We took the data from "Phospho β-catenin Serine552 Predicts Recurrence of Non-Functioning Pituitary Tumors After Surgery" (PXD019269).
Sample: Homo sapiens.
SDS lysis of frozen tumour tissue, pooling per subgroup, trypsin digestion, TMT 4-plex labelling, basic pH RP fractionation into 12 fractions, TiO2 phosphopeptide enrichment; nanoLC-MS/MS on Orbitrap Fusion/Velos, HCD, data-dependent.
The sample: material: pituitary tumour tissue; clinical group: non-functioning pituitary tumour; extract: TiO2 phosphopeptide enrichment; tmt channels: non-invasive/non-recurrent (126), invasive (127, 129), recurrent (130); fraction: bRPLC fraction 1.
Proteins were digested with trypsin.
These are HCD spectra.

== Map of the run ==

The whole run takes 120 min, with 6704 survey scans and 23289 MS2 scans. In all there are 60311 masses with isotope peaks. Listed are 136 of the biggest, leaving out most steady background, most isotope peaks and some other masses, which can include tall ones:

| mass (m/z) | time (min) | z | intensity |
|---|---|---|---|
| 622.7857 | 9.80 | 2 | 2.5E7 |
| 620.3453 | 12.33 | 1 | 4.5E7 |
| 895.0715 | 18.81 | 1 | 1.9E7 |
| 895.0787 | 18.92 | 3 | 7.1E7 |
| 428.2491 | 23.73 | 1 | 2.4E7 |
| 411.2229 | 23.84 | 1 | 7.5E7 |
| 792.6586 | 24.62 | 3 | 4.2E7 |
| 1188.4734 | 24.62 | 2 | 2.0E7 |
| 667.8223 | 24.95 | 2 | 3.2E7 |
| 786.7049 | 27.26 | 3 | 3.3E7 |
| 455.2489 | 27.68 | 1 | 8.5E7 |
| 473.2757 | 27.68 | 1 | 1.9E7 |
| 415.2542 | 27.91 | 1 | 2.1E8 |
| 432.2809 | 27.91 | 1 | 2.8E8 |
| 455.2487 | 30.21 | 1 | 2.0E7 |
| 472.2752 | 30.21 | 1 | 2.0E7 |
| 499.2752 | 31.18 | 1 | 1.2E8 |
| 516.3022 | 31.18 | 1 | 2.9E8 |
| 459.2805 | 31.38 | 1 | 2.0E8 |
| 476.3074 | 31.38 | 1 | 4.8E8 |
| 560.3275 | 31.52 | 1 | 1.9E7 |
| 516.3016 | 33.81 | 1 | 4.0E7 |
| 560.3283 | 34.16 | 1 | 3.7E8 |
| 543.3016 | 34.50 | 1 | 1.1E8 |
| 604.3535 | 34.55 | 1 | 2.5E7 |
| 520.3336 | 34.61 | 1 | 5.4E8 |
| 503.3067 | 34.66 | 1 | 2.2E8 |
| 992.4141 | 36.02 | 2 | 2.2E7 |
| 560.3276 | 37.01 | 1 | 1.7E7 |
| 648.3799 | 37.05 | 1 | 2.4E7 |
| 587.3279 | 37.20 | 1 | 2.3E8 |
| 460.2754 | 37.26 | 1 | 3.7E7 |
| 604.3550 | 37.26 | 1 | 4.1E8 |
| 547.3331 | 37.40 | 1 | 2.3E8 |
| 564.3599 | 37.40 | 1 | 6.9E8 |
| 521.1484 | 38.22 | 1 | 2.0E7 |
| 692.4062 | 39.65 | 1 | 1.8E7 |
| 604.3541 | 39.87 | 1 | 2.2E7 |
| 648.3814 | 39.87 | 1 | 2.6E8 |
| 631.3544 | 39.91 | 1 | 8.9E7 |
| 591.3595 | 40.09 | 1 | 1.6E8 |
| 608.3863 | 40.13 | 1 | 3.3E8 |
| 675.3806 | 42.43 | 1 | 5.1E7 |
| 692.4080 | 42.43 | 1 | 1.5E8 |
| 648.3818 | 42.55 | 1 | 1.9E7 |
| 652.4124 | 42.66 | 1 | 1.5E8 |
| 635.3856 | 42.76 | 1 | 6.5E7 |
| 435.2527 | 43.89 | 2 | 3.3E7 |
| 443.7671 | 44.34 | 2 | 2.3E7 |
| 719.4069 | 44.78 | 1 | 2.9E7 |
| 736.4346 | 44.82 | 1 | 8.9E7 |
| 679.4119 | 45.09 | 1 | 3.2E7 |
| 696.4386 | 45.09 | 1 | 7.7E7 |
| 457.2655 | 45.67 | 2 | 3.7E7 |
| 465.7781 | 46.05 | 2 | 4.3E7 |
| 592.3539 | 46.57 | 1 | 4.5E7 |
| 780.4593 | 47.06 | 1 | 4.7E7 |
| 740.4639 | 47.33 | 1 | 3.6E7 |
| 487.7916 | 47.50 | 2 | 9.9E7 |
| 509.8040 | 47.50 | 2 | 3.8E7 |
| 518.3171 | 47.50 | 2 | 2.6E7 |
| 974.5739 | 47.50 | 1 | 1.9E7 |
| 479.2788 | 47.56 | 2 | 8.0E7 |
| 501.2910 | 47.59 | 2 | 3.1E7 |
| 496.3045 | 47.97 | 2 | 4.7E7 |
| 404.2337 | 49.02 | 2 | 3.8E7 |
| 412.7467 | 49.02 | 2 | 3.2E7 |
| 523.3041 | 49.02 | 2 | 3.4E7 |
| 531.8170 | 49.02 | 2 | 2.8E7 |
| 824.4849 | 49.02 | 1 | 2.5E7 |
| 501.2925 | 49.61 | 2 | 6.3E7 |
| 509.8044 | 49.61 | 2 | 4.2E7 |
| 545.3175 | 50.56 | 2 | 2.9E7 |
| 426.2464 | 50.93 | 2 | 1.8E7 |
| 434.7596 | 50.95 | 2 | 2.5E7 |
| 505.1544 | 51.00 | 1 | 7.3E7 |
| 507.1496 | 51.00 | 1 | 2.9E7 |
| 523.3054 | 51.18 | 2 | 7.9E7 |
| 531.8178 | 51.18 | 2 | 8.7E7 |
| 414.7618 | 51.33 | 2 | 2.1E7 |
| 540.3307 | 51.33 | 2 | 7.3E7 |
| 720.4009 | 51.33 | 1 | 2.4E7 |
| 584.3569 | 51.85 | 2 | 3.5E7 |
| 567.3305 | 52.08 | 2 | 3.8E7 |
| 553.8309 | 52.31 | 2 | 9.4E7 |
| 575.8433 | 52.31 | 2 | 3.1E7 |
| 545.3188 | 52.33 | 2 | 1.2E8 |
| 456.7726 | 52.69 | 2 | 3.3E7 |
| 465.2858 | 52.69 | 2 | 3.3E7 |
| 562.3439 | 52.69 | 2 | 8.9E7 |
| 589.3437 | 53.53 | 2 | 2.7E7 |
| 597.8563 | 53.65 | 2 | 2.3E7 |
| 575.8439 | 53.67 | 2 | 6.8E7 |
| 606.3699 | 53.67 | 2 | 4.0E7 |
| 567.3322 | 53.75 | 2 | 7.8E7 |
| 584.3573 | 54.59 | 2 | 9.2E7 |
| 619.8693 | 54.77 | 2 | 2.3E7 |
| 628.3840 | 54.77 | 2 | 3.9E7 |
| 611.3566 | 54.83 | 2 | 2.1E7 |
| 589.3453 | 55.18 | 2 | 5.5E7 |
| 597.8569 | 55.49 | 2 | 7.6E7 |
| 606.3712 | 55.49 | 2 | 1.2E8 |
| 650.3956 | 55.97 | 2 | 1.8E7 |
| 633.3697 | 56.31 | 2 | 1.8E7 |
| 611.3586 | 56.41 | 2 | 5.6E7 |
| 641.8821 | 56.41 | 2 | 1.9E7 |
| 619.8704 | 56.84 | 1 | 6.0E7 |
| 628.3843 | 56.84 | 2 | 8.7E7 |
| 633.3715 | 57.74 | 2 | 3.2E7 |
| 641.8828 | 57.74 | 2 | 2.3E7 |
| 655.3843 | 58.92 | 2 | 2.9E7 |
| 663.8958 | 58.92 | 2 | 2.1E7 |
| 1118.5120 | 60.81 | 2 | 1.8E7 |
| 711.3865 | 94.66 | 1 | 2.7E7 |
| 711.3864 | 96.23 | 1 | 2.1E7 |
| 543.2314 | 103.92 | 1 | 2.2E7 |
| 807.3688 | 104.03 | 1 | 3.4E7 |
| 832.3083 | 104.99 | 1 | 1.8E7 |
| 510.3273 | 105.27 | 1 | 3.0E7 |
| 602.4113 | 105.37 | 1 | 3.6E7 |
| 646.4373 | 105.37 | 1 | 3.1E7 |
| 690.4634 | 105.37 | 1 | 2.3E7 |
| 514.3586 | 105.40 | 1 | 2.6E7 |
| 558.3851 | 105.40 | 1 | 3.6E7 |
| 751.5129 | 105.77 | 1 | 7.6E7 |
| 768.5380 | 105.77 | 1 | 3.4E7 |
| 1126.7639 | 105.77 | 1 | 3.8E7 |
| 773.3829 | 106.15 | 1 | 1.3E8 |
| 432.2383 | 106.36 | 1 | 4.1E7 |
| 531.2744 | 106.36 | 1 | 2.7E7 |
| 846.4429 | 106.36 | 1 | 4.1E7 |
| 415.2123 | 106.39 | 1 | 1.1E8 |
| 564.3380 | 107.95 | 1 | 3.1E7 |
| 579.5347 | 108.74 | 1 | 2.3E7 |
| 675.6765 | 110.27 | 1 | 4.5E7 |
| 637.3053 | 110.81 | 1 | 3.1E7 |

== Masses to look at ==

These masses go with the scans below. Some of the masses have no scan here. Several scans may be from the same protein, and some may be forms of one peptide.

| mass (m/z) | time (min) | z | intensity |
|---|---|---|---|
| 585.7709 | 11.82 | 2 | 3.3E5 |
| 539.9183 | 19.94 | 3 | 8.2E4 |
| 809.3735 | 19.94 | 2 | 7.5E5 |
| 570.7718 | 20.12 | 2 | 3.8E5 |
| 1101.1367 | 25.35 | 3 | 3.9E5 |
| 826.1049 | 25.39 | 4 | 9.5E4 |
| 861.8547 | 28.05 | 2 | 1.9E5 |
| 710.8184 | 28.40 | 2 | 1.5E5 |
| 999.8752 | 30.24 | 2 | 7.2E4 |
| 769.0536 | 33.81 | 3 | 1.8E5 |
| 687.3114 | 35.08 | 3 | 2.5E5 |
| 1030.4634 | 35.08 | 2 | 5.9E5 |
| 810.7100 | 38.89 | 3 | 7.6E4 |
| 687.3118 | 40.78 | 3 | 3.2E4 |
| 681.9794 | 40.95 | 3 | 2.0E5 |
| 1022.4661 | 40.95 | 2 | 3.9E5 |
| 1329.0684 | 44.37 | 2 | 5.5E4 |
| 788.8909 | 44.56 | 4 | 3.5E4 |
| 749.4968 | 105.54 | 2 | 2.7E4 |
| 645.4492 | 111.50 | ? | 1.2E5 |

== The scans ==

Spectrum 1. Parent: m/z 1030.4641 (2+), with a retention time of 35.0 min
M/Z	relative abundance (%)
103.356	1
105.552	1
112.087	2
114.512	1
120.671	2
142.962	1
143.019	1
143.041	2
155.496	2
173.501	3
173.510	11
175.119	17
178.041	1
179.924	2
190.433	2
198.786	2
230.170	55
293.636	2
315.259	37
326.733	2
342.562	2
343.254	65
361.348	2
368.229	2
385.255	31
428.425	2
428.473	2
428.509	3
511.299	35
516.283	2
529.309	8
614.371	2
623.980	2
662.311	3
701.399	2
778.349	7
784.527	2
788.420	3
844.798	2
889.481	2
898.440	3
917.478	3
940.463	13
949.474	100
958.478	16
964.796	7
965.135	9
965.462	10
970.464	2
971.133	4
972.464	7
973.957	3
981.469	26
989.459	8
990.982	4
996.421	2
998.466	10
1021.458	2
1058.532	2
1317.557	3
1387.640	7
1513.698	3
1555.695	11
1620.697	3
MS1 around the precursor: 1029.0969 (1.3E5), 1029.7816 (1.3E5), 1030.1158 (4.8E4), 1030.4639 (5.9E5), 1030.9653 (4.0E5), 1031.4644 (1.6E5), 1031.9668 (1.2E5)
Candidate sequences:
  (tmt)-LPSSSSEM(ox)GSQDGS(ph)PLR | 80%
  (tmt)-LPSSSSEM(ox)GS(ph)QDGSPLR | 15%
From: Glutathione hydrolase 7 (GGT7, Q9UJ14)
Fragment matches, taking the likeliest candidate: y1 at 175.119, y3 at 385.255, y9 at 996.421, b1 at 343.254, b4 at 614.371, b5 at 701.399, b7 at 917.478, y3-NH3 at 368.229, y5-H3PO4 at 511.299, y9-H3PO4 at 898.440, a1 at 315.259, a7 at 889.481, parent-H3PO4^2 at 981.469, parent-CH4SO^2 at 998.466, parent-H2O^2 at 1021.458, R-NH3 immonium at 112.087, whole tag at 230.170

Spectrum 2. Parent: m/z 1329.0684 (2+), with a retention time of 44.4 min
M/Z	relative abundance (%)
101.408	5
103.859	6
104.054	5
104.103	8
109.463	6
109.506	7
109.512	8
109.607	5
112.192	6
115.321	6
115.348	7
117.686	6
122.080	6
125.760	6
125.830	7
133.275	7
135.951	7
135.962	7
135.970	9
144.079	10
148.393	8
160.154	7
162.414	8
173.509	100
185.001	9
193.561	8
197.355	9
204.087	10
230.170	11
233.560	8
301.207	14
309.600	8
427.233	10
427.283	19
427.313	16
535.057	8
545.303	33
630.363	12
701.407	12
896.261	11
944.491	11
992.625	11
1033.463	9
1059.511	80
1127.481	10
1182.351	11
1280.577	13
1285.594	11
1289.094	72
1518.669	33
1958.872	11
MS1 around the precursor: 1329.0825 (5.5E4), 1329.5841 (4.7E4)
Candidate sequences:
  (tmt)-AISEANEDPEPEQDY(ph)DEALGR | 90%
From: Protein O-linked-mannose beta-1,2-N-acetylglucosaminyltransferase 1 (POMGNT1, Q8WZA1)
Fragment matches: y5 at 545.303, b1 at 301.207, b4 at 630.363, b5 at 701.407, b7 at 944.491, b8 at 1059.511, b10 at 1285.594, whole tag at 230.170

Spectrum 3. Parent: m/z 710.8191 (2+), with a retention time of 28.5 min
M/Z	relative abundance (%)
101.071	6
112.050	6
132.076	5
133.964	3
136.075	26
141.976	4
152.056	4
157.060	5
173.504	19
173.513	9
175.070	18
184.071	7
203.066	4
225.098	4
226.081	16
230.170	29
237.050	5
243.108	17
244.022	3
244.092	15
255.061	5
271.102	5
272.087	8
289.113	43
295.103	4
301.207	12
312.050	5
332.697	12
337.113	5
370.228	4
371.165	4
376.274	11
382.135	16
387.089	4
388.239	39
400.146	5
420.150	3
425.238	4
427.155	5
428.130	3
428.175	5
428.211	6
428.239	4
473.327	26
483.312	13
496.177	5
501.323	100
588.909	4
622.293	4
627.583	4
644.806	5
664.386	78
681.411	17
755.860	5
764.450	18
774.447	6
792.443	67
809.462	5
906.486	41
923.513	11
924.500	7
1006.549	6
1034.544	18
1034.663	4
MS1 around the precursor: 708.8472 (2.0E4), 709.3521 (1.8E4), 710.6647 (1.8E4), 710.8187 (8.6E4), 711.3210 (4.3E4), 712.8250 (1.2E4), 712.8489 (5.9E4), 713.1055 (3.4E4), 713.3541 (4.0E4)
Candidate sequences:
  (tmt)-ASIYQNQNS(ph)S | 65%
  (tmt)-ASIYQNQNSS(ph) | 35%
From: Zinc finger protein ubi-d4 (DPF2, Q92785)
Fragment matches, taking the likeliest candidate: y3 at 387.089, b1 at 301.207, b2 at 388.239, b3 at 501.323, b4 at 664.386, b5 at 792.443, b6 at 906.486, b7 at 1034.544, y2-H3PO4 at 175.070, y3-H3PO4 at 289.113, b2-H2O at 370.228, b3-H2O at 483.312, a3 at 473.327, a5 at 764.450, a7 at 1006.549, internal QN at 243.108, internal QNQ at 371.165, Q immonium at 101.071, Y immonium at 136.075, whole tag at 230.170

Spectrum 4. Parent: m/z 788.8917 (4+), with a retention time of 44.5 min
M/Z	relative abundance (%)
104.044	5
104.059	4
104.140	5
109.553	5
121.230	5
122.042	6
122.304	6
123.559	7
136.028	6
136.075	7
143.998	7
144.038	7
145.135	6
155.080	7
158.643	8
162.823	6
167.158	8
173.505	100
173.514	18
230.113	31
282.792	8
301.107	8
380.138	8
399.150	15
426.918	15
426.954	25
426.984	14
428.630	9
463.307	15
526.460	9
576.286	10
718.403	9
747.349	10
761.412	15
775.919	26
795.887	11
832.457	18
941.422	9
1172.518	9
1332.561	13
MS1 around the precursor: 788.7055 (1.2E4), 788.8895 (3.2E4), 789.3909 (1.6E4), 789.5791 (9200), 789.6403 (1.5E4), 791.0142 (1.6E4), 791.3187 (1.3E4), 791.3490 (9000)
Candidate sequences:
  (tmt)-SWEDNQQGDEALDTTK(tmt)DPC(cam)QK(tmt) | 90%
From: Testican-2 (SPOCK2, Q92563)
Fragment matches: y4 at 761.412, y8^2 at 718.403, y9^2 at 775.919, y10^2 at 832.457, b4 at 747.349

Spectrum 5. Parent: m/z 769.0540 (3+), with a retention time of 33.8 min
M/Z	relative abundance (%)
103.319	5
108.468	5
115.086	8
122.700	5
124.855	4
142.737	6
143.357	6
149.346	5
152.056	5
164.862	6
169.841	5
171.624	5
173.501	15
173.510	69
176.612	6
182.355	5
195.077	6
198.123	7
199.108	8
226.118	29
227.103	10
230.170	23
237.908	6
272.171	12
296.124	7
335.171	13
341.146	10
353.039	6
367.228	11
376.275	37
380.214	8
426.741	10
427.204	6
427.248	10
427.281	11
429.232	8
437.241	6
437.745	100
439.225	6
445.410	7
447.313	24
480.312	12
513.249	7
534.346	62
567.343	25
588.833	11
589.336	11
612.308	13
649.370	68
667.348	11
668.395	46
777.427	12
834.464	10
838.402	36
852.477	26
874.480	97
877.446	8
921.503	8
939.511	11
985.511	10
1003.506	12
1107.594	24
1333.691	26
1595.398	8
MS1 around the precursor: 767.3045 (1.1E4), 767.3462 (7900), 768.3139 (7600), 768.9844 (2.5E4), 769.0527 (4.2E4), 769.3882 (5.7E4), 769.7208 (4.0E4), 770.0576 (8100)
Candidate sequences:
  (tmt)-HLSTPSSVS(ph)PEPQDSAK(tmt) | 95%
From: Rho guanine nucleotide exchange factor 12 (ARHGEF12, Q9NZN5)
Fragment matches: y1 at 376.275, y2 at 447.313, y3 at 534.346, y4 at 649.370, y5 at 777.427, y6 at 874.480, y6^2 at 437.745, b1 at 367.228, b2 at 480.312, b3 at 567.343, b4 at 668.395, b6 at 852.477, b6^2 at 426.741, b7 at 939.511, y5-H2O^2 at 380.214, y6-NH3^2 at 429.232, y7-H2O at 985.511, b6-H2O at 834.464, b7-H2O at 921.503, b9-H3PO4 at 1107.594, b11-H3PO4 at 1333.691, b11-H3PO4^2 at 667.348, internal PQ-CO at 198.123, internal TP at 199.108, internal PQ at 226.118, internal PE at 227.103, internal PQD at 341.146, whole tag at 230.170

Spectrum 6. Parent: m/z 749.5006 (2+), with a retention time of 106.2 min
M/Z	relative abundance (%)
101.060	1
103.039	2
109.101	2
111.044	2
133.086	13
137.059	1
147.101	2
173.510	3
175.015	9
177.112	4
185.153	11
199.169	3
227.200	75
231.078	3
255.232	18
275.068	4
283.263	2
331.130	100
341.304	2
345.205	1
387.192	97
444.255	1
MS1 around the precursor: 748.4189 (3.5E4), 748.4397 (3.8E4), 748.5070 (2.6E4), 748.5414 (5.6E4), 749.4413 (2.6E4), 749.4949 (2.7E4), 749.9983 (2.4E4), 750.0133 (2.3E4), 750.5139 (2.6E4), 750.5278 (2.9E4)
Candidate sequences: no confident match

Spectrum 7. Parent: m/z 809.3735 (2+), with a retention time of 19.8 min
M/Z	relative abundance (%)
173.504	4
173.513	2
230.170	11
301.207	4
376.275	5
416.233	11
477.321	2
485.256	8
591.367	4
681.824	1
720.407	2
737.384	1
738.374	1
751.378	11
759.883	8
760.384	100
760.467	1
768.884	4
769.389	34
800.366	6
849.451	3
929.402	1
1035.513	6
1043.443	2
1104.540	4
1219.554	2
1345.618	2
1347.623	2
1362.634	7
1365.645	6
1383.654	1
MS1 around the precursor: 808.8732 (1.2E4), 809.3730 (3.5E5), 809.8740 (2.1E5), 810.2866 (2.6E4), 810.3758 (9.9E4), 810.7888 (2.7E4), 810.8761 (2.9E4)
Candidate sequences:
  (tmt)-ADS(ph)GEEENTK(tmt) | 99%
From: Protein PBDC1 (PBDC1, Q9BVG4)
Fragment matches: y1 at 376.275, y2 at 477.321, y3 at 591.367, y4 at 720.407, y5 at 849.451, y7 at 1035.513, b1 at 301.207, b2 at 416.233, y8-H3PO4 at 1104.540, y9-H3PO4 at 1219.554, b3-H3PO4 at 485.256, b7-H3PO4 at 929.402, b8-H3PO4 at 1043.443, parent-H3PO4^2 at 760.384, parent-H2O^2 at 800.366, whole tag at 230.170

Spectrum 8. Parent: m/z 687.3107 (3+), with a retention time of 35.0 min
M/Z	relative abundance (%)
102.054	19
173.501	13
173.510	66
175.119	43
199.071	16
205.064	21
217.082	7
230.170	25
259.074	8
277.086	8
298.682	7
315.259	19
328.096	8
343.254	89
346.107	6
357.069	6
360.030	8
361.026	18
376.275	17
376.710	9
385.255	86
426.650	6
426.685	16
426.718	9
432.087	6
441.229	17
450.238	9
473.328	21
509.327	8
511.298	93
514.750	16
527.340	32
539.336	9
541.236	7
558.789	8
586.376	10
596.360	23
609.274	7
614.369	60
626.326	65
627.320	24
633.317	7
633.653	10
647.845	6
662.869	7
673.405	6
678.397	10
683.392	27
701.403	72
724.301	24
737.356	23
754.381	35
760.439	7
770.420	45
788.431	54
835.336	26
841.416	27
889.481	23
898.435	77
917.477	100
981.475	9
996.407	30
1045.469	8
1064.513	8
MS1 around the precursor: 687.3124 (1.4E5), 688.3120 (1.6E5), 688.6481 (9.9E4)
Candidate sequences:
  (tmt)-LPSSSSEM(ox)GSQDGS(ph)PLR | 99%
From: Glutathione hydrolase 7 (GGT7, Q9UJ14)
Fragment matches: y1 at 175.119, y3 at 385.255, y5 at 609.274, y6 at 724.301, y7^2 at 426.685, y9 at 996.407, b1 at 343.254, b3 at 527.340, b4 at 614.369, b5 at 701.403, b6 at 788.431, b7 at 917.477, b8 at 1064.513, y5-H3PO4 at 511.298, y6-H3PO4 at 626.326, y7-H3PO4 at 754.381, y7-NH3 at 835.336, y8-H3PO4 at 841.416, y9-H3PO4 at 898.435, y10-H3PO4 at 1045.469, b3-H2O at 509.327, b4-H2O at 596.360, b5-H2O at 683.392, b6-H2O at 770.420, a1 at 315.259, a4 at 586.376, a5 at 673.405, a6 at 760.439, a7 at 889.481, internal SE-H2O at 199.071, internal M(ox)G at 205.064, internal SE at 217.082, internal EM(ox)-H2O at 259.074, internal EM(ox) at 277.086, E immonium at 102.054, whole tag at 230.170

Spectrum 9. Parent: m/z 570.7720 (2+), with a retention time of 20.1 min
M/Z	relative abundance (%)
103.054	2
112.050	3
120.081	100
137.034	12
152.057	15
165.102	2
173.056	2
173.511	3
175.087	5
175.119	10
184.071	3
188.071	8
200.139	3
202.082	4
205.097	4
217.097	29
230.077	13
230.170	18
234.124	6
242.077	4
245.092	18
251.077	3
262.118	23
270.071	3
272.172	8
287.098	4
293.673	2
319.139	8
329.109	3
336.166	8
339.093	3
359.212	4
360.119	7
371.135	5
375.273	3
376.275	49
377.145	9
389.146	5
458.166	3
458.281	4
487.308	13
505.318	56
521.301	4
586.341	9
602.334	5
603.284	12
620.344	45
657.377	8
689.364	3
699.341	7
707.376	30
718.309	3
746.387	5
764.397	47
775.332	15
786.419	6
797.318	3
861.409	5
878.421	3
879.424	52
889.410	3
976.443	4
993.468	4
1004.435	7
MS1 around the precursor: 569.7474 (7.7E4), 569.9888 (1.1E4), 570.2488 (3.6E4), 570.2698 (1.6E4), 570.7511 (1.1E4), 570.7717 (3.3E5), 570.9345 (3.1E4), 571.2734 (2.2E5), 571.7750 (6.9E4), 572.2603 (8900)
Candidate sequences: unidentified

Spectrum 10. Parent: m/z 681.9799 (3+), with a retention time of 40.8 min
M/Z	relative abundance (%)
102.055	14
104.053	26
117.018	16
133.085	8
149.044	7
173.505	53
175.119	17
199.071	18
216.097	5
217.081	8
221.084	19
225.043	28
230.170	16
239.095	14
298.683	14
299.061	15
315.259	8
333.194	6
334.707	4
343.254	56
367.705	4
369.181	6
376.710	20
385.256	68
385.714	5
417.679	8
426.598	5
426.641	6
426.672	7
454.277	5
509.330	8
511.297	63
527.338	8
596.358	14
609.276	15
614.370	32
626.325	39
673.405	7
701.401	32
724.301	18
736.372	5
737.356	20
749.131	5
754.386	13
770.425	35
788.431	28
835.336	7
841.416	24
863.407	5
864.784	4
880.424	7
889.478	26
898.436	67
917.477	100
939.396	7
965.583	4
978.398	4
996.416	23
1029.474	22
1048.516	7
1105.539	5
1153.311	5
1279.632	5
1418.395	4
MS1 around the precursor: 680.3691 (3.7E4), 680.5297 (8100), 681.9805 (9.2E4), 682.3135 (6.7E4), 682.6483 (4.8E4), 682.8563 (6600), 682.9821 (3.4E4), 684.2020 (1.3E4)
Against scan 8, the neutral mass is about 15.99 Da lighter. The peaks in common include scan 8's b5, b6, b7, y1, y3, y5, y6 and y9. Moved by the same mass: that scan's b8 to 1048.516.
Candidate sequences:
  (tmt)-LPSSSSEMGSQDGS(ph)PLR | 99%
From: Glutathione hydrolase 7 (GGT7, Q9UJ14)
Fragment matches: y1 at 175.119, y3 at 385.256, y5 at 609.276, y6 at 724.301, y8 at 939.396, y9 at 996.416, b1 at 343.254, b3 at 527.338, b4 at 614.370, b5 at 701.401, b6 at 788.431, b7 at 917.477, b8 at 1048.516, b9 at 1105.539, y4-H3PO4 at 454.277, y5-H3PO4 at 511.297, y6-H3PO4 at 626.325, y7-H3PO4 at 754.386, y7-NH3 at 835.336, y7-H2O^2 at 417.679, y8-H3PO4 at 841.416, y9-H3PO4 at 898.436, y9-H2O at 978.398, y10-H3PO4 at 1029.474, b3-H2O at 509.330, b4-H2O at 596.358, b6-H2O at 770.425, a1 at 315.259, a5 at 673.405, a7 at 889.478, internal SE-H2O at 199.071, internal SQ at 216.097, internal SE at 217.081, E immonium at 102.055, M immonium at 104.053, whole tag at 230.170

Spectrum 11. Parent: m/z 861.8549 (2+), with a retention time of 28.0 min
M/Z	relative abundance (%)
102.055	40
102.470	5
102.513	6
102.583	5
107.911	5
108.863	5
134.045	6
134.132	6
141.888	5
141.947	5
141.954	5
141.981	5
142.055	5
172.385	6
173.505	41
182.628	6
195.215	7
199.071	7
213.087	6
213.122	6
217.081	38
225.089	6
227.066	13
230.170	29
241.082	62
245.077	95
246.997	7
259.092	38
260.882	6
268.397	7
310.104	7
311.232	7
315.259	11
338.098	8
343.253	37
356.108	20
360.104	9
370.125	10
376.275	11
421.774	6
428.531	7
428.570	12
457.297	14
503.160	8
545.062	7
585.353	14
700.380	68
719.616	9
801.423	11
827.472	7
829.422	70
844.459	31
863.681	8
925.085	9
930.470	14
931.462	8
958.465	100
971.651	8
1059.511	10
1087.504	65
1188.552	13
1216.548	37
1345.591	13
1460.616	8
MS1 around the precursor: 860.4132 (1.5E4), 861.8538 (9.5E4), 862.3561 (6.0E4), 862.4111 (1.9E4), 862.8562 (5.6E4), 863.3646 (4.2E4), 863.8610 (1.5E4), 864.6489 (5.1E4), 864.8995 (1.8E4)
Candidate sequences:
  (tmt)-INQDEEEEEDED | 99%
From: Large ribosomal subunit protein eL22 (RPL22, P35268)
Fragment matches: y1 at 134.045, b1 at 343.253, b2 at 457.297, b3 at 585.353, b4 at 700.380, b5 at 829.422, b6 at 958.465, b7 at 1087.504, b8 at 1216.548, b9 at 1345.591, b10 at 1460.616, y2-H2O at 245.077, y3-H2O at 360.104, a1 at 315.259, a5 at 801.423, a6 at 930.470, a7 at 1059.511, a8 at 1188.552, internal EE-H2O at 241.082, internal EE at 259.092, internal DEEE at 503.160, E immonium at 102.055, whole tag at 230.170

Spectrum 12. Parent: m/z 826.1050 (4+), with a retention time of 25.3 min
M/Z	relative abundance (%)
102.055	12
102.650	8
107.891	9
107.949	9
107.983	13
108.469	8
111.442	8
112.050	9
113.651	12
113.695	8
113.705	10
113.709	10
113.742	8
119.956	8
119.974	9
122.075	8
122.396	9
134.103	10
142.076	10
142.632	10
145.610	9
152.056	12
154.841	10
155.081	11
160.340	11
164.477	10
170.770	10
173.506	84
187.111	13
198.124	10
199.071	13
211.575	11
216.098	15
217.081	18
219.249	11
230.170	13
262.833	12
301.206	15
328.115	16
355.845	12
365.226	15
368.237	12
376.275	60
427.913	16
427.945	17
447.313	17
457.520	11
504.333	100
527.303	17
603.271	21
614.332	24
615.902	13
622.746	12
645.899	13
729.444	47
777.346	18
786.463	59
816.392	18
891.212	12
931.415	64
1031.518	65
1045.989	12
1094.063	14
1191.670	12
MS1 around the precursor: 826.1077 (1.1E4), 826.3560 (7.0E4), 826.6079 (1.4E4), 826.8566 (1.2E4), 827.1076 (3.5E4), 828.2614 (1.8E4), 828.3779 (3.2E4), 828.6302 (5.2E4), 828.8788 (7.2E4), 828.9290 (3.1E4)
Candidate sequences:
  (tmt)-APESSDDSEDSSDSSSGSEEDGEGPQGAK(tmt) | 90%
From: Treacle protein (TCOF1, Q13428)
Fragment matches: y1 at 376.275, y2 at 447.313, y3 at 504.333, y5 at 729.444, y5^2 at 365.226, y6 at 786.463, b1 at 301.206, b3 at 527.303, b4 at 614.332, b6 at 816.392, b7 at 931.415, E immonium at 102.055, whole tag at 230.170

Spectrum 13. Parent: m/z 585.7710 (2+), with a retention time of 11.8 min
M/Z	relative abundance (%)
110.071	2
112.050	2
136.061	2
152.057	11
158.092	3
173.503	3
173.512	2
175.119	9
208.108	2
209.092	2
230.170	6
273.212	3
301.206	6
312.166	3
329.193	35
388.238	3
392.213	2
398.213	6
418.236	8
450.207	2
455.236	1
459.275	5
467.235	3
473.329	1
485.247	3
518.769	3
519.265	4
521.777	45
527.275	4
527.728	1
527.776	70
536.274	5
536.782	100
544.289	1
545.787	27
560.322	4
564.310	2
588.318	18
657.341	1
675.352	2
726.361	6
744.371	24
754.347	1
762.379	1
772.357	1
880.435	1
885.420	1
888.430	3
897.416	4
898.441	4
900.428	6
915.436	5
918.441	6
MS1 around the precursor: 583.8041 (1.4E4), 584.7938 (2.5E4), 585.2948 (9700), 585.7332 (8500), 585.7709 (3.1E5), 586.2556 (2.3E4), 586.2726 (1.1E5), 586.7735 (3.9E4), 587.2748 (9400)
Candidate sequences:
  (tmt)-ASAESS(ph)PGR | 99%
From: Rho GTPase-activating protein 39 (ARHGAP39, Q9C0H5)
Fragment matches: y1 at 175.119, y3 at 329.193, b1 at 301.206, b2 at 388.238, b3 at 459.275, b4 at 588.318, b5 at 675.352, y1-NH3 at 158.092, y3-NH3 at 312.166, y4-H3PO4 at 398.213, y5-H3PO4 at 485.247, y8-H3PO4 at 772.357, b5-H2O at 657.341, b6-H3PO4 at 744.371, b8-H3PO4 at 898.441, a1 at 273.212, a4 at 560.322, parent-H3PO4^2 at 536.782, whole tag at 230.170

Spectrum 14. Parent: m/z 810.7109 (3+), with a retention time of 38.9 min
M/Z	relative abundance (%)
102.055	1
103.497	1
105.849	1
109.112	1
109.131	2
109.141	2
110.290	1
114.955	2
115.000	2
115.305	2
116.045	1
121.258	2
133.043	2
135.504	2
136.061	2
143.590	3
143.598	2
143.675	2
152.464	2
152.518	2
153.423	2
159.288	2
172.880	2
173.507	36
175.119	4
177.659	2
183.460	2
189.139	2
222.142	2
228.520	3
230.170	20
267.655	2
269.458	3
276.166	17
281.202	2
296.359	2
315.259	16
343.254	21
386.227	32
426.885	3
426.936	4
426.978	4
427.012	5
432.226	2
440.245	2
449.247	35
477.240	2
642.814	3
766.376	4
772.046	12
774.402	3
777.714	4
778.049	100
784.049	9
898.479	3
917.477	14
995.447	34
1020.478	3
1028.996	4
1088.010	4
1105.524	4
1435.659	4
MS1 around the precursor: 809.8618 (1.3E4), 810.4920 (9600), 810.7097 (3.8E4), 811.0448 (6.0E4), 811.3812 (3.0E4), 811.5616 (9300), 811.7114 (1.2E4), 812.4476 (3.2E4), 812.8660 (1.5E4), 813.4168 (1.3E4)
Relative to scan 10, this peptide measures about 386.19 Da heavier. Shared peaks include scan 10's b1, b7 and y1.
Candidate sequences:
  (tmt)-LPSSSSEMGSQDGS(ph)PLRETR | 90%
From: Glutathione hydrolase 7 (GGT7, Q9UJ14)
Fragment matches: y1 at 175.119, y2 at 276.166, y6^2 at 386.227, b1 at 343.254, b7 at 917.477, b12 at 1435.659, y8-H3PO4^2 at 449.247, y12-H3PO4^2 at 642.814, y19-H3PO4^2 at 995.447, b18-H3PO4^2 at 1028.996, a1 at 315.259, parent-H3PO4^3 at 778.049, E immonium at 102.055, whole tag at 230.170

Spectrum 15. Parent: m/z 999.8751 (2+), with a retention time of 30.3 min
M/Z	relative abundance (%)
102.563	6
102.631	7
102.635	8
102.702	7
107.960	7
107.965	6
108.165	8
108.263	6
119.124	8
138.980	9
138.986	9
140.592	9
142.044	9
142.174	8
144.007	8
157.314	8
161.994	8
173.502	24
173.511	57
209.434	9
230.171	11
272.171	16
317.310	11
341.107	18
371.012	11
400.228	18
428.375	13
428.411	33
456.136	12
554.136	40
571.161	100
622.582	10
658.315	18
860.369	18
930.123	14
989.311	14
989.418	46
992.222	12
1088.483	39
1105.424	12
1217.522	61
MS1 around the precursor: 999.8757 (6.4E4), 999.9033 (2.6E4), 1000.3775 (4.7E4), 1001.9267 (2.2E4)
Candidate sequences:
  (ac)-S(ph)DNDDIEVESDEEQPR | 99%
From: Protein max (MAX, P61244)
Fragment matches: y2 at 272.171, y3 at 400.228, y5 at 658.315, y7 at 860.369, y8 at 989.418, y9 at 1088.483, y10 at 1217.522, b3-H3PO4 at 341.107, b4-H3PO4 at 456.136, b5-H3PO4 at 571.161

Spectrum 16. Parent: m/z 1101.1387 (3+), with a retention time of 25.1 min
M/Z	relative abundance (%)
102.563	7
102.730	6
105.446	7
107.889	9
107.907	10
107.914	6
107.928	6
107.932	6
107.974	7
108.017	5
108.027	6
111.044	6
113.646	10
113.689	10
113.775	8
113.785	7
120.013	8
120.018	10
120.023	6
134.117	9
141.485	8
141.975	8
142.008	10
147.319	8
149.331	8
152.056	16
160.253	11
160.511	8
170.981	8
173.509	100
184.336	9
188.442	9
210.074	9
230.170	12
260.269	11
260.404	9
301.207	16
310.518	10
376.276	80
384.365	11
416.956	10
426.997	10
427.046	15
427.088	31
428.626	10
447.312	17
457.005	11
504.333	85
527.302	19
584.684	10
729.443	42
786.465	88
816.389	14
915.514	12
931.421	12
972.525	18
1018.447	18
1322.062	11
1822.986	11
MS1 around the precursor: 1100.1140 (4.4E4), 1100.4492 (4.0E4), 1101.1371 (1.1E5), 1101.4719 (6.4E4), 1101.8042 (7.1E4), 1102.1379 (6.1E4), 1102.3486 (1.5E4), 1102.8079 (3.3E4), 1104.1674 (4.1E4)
The same neutral mass as scan 12, at another charge and at about the same time. Recurring here: scan 12's b3, b6, b7, y1, y2, y3, y5 and y6.
Candidate sequences:
  (tmt)-APESSDDSEDSSDSSSGSEEDGEGPQGAK(tmt) | 90%
From: Treacle protein (TCOF1, Q13428)
Fragment matches: y1 at 376.276, y2 at 447.312, y3 at 504.333, y5 at 729.443, y6 at 786.465, y7 at 915.514, y8 at 972.525, b1 at 301.207, b3 at 527.302, b6 at 816.389, b7 at 931.421, b8 at 1018.447, whole tag at 230.170

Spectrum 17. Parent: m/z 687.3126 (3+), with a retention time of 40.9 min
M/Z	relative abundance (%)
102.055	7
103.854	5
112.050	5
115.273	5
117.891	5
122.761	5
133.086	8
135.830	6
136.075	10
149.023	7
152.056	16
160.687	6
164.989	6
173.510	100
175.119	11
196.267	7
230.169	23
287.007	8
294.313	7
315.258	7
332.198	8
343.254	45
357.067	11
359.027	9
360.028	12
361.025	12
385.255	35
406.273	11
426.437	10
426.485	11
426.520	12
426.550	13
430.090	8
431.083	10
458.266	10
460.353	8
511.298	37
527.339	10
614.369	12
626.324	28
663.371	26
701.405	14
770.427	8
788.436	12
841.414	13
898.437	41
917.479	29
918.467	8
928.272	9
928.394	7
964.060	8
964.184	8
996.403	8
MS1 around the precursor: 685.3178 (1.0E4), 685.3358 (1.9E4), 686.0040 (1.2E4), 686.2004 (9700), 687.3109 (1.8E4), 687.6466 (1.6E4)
Same precursor as scan 8, but 6 min later. Recurring here: scan 8's b1, b3, b4, b5, b6, b7, y1 and y3.
Candidate sequences:
  (tmt)-LPSSSSEM(ox)GSQDGS(ph)PLR | 99%
From: Glutathione hydrolase 7 (GGT7, Q9UJ14)
Fragment matches: y1 at 175.119, y3 at 385.255, b1 at 343.254, b3 at 527.339, b4 at 614.369, b5 at 701.405, b6 at 788.436, b7 at 917.479, y5-H3PO4 at 511.298, y6-H3PO4 at 626.324, y8-H3PO4 at 841.414, y9-H3PO4 at 898.437, b6-H2O at 770.427, a1 at 315.258, E immonium at 102.055, whole tag at 230.169

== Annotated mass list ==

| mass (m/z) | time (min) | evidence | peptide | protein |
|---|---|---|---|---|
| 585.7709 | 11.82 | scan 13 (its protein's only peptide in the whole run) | (tmt)-ASAESS(ph)PGR | ARHGAP39 (rests on one peptide) |
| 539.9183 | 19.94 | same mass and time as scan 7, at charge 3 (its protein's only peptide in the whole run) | (tmt)-ADS(ph)GEEENTK(tmt) | PBDC1 (rests on one peptide) |
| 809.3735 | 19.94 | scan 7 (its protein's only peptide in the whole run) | (tmt)-ADS(ph)GEEENTK(tmt) | PBDC1 (rests on one peptide) |
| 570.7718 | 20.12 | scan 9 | unassigned | - |
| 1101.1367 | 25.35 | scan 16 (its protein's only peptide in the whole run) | (tmt)-APESSDDSEDSSDSSSGSEEDGEGPQGAK(tmt) | TCOF1 (rests on one peptide) |
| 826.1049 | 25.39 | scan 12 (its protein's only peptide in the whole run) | (tmt)-APESSDDSEDSSDSSSGSEEDGEGPQGAK(tmt) | TCOF1 (rests on one peptide) |
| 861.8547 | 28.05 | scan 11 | (tmt)-INQDEEEEEDED | RPL22 |
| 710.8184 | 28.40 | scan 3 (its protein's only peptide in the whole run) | (tmt)-ASIYQNQNS(ph)S (site uncertain) | DPF2 (rests on one peptide) |
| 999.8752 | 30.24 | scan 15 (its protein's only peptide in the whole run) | (ac)-S(ph)DNDDIEVESDEEQPR | MAX (rests on one peptide) |
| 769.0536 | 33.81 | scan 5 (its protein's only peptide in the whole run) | (tmt)-HLSTPSSVS(ph)PEPQDSAK(tmt) | ARHGEF12 (rests on one peptide) |
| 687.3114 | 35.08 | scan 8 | (tmt)-LPSSSSEM(ox)GSQDGS(ph)PLR | GGT7 |
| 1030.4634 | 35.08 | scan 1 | (tmt)-LPSSSSEM(ox)GSQDGS(ph)PLR (site uncertain) | GGT7 |
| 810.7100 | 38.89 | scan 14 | (tmt)-LPSSSSEMGSQDGS(ph)PLRETR | GGT7 |
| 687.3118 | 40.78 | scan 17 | (tmt)-LPSSSSEM(ox)GSQDGS(ph)PLR | GGT7 |
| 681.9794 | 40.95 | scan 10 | (tmt)-LPSSSSEMGSQDGS(ph)PLR | GGT7 |
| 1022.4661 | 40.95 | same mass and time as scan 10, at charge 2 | (tmt)-LPSSSSEMGSQDGS(ph)PLR | GGT7 |
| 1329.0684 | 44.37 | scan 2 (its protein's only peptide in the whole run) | (tmt)-AISEANEDPEPEQDY(ph)DEALGR | POMGNT1 (rests on one peptide) |
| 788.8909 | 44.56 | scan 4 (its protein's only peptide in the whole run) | (tmt)-SWEDNQQGDEALDTTK(tmt)DPC(cam)QK(tmt) | SPOCK2 (rests on one peptide) |
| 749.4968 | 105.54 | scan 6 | unassigned | - |
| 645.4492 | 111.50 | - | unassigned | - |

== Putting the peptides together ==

- Scans 1, 8, 10, 14 and 17: 2 peptides of Glutathione hydrolase 7 (GGT7, Q9UJ14). These scans cover residues 70-89 of its 662 residues.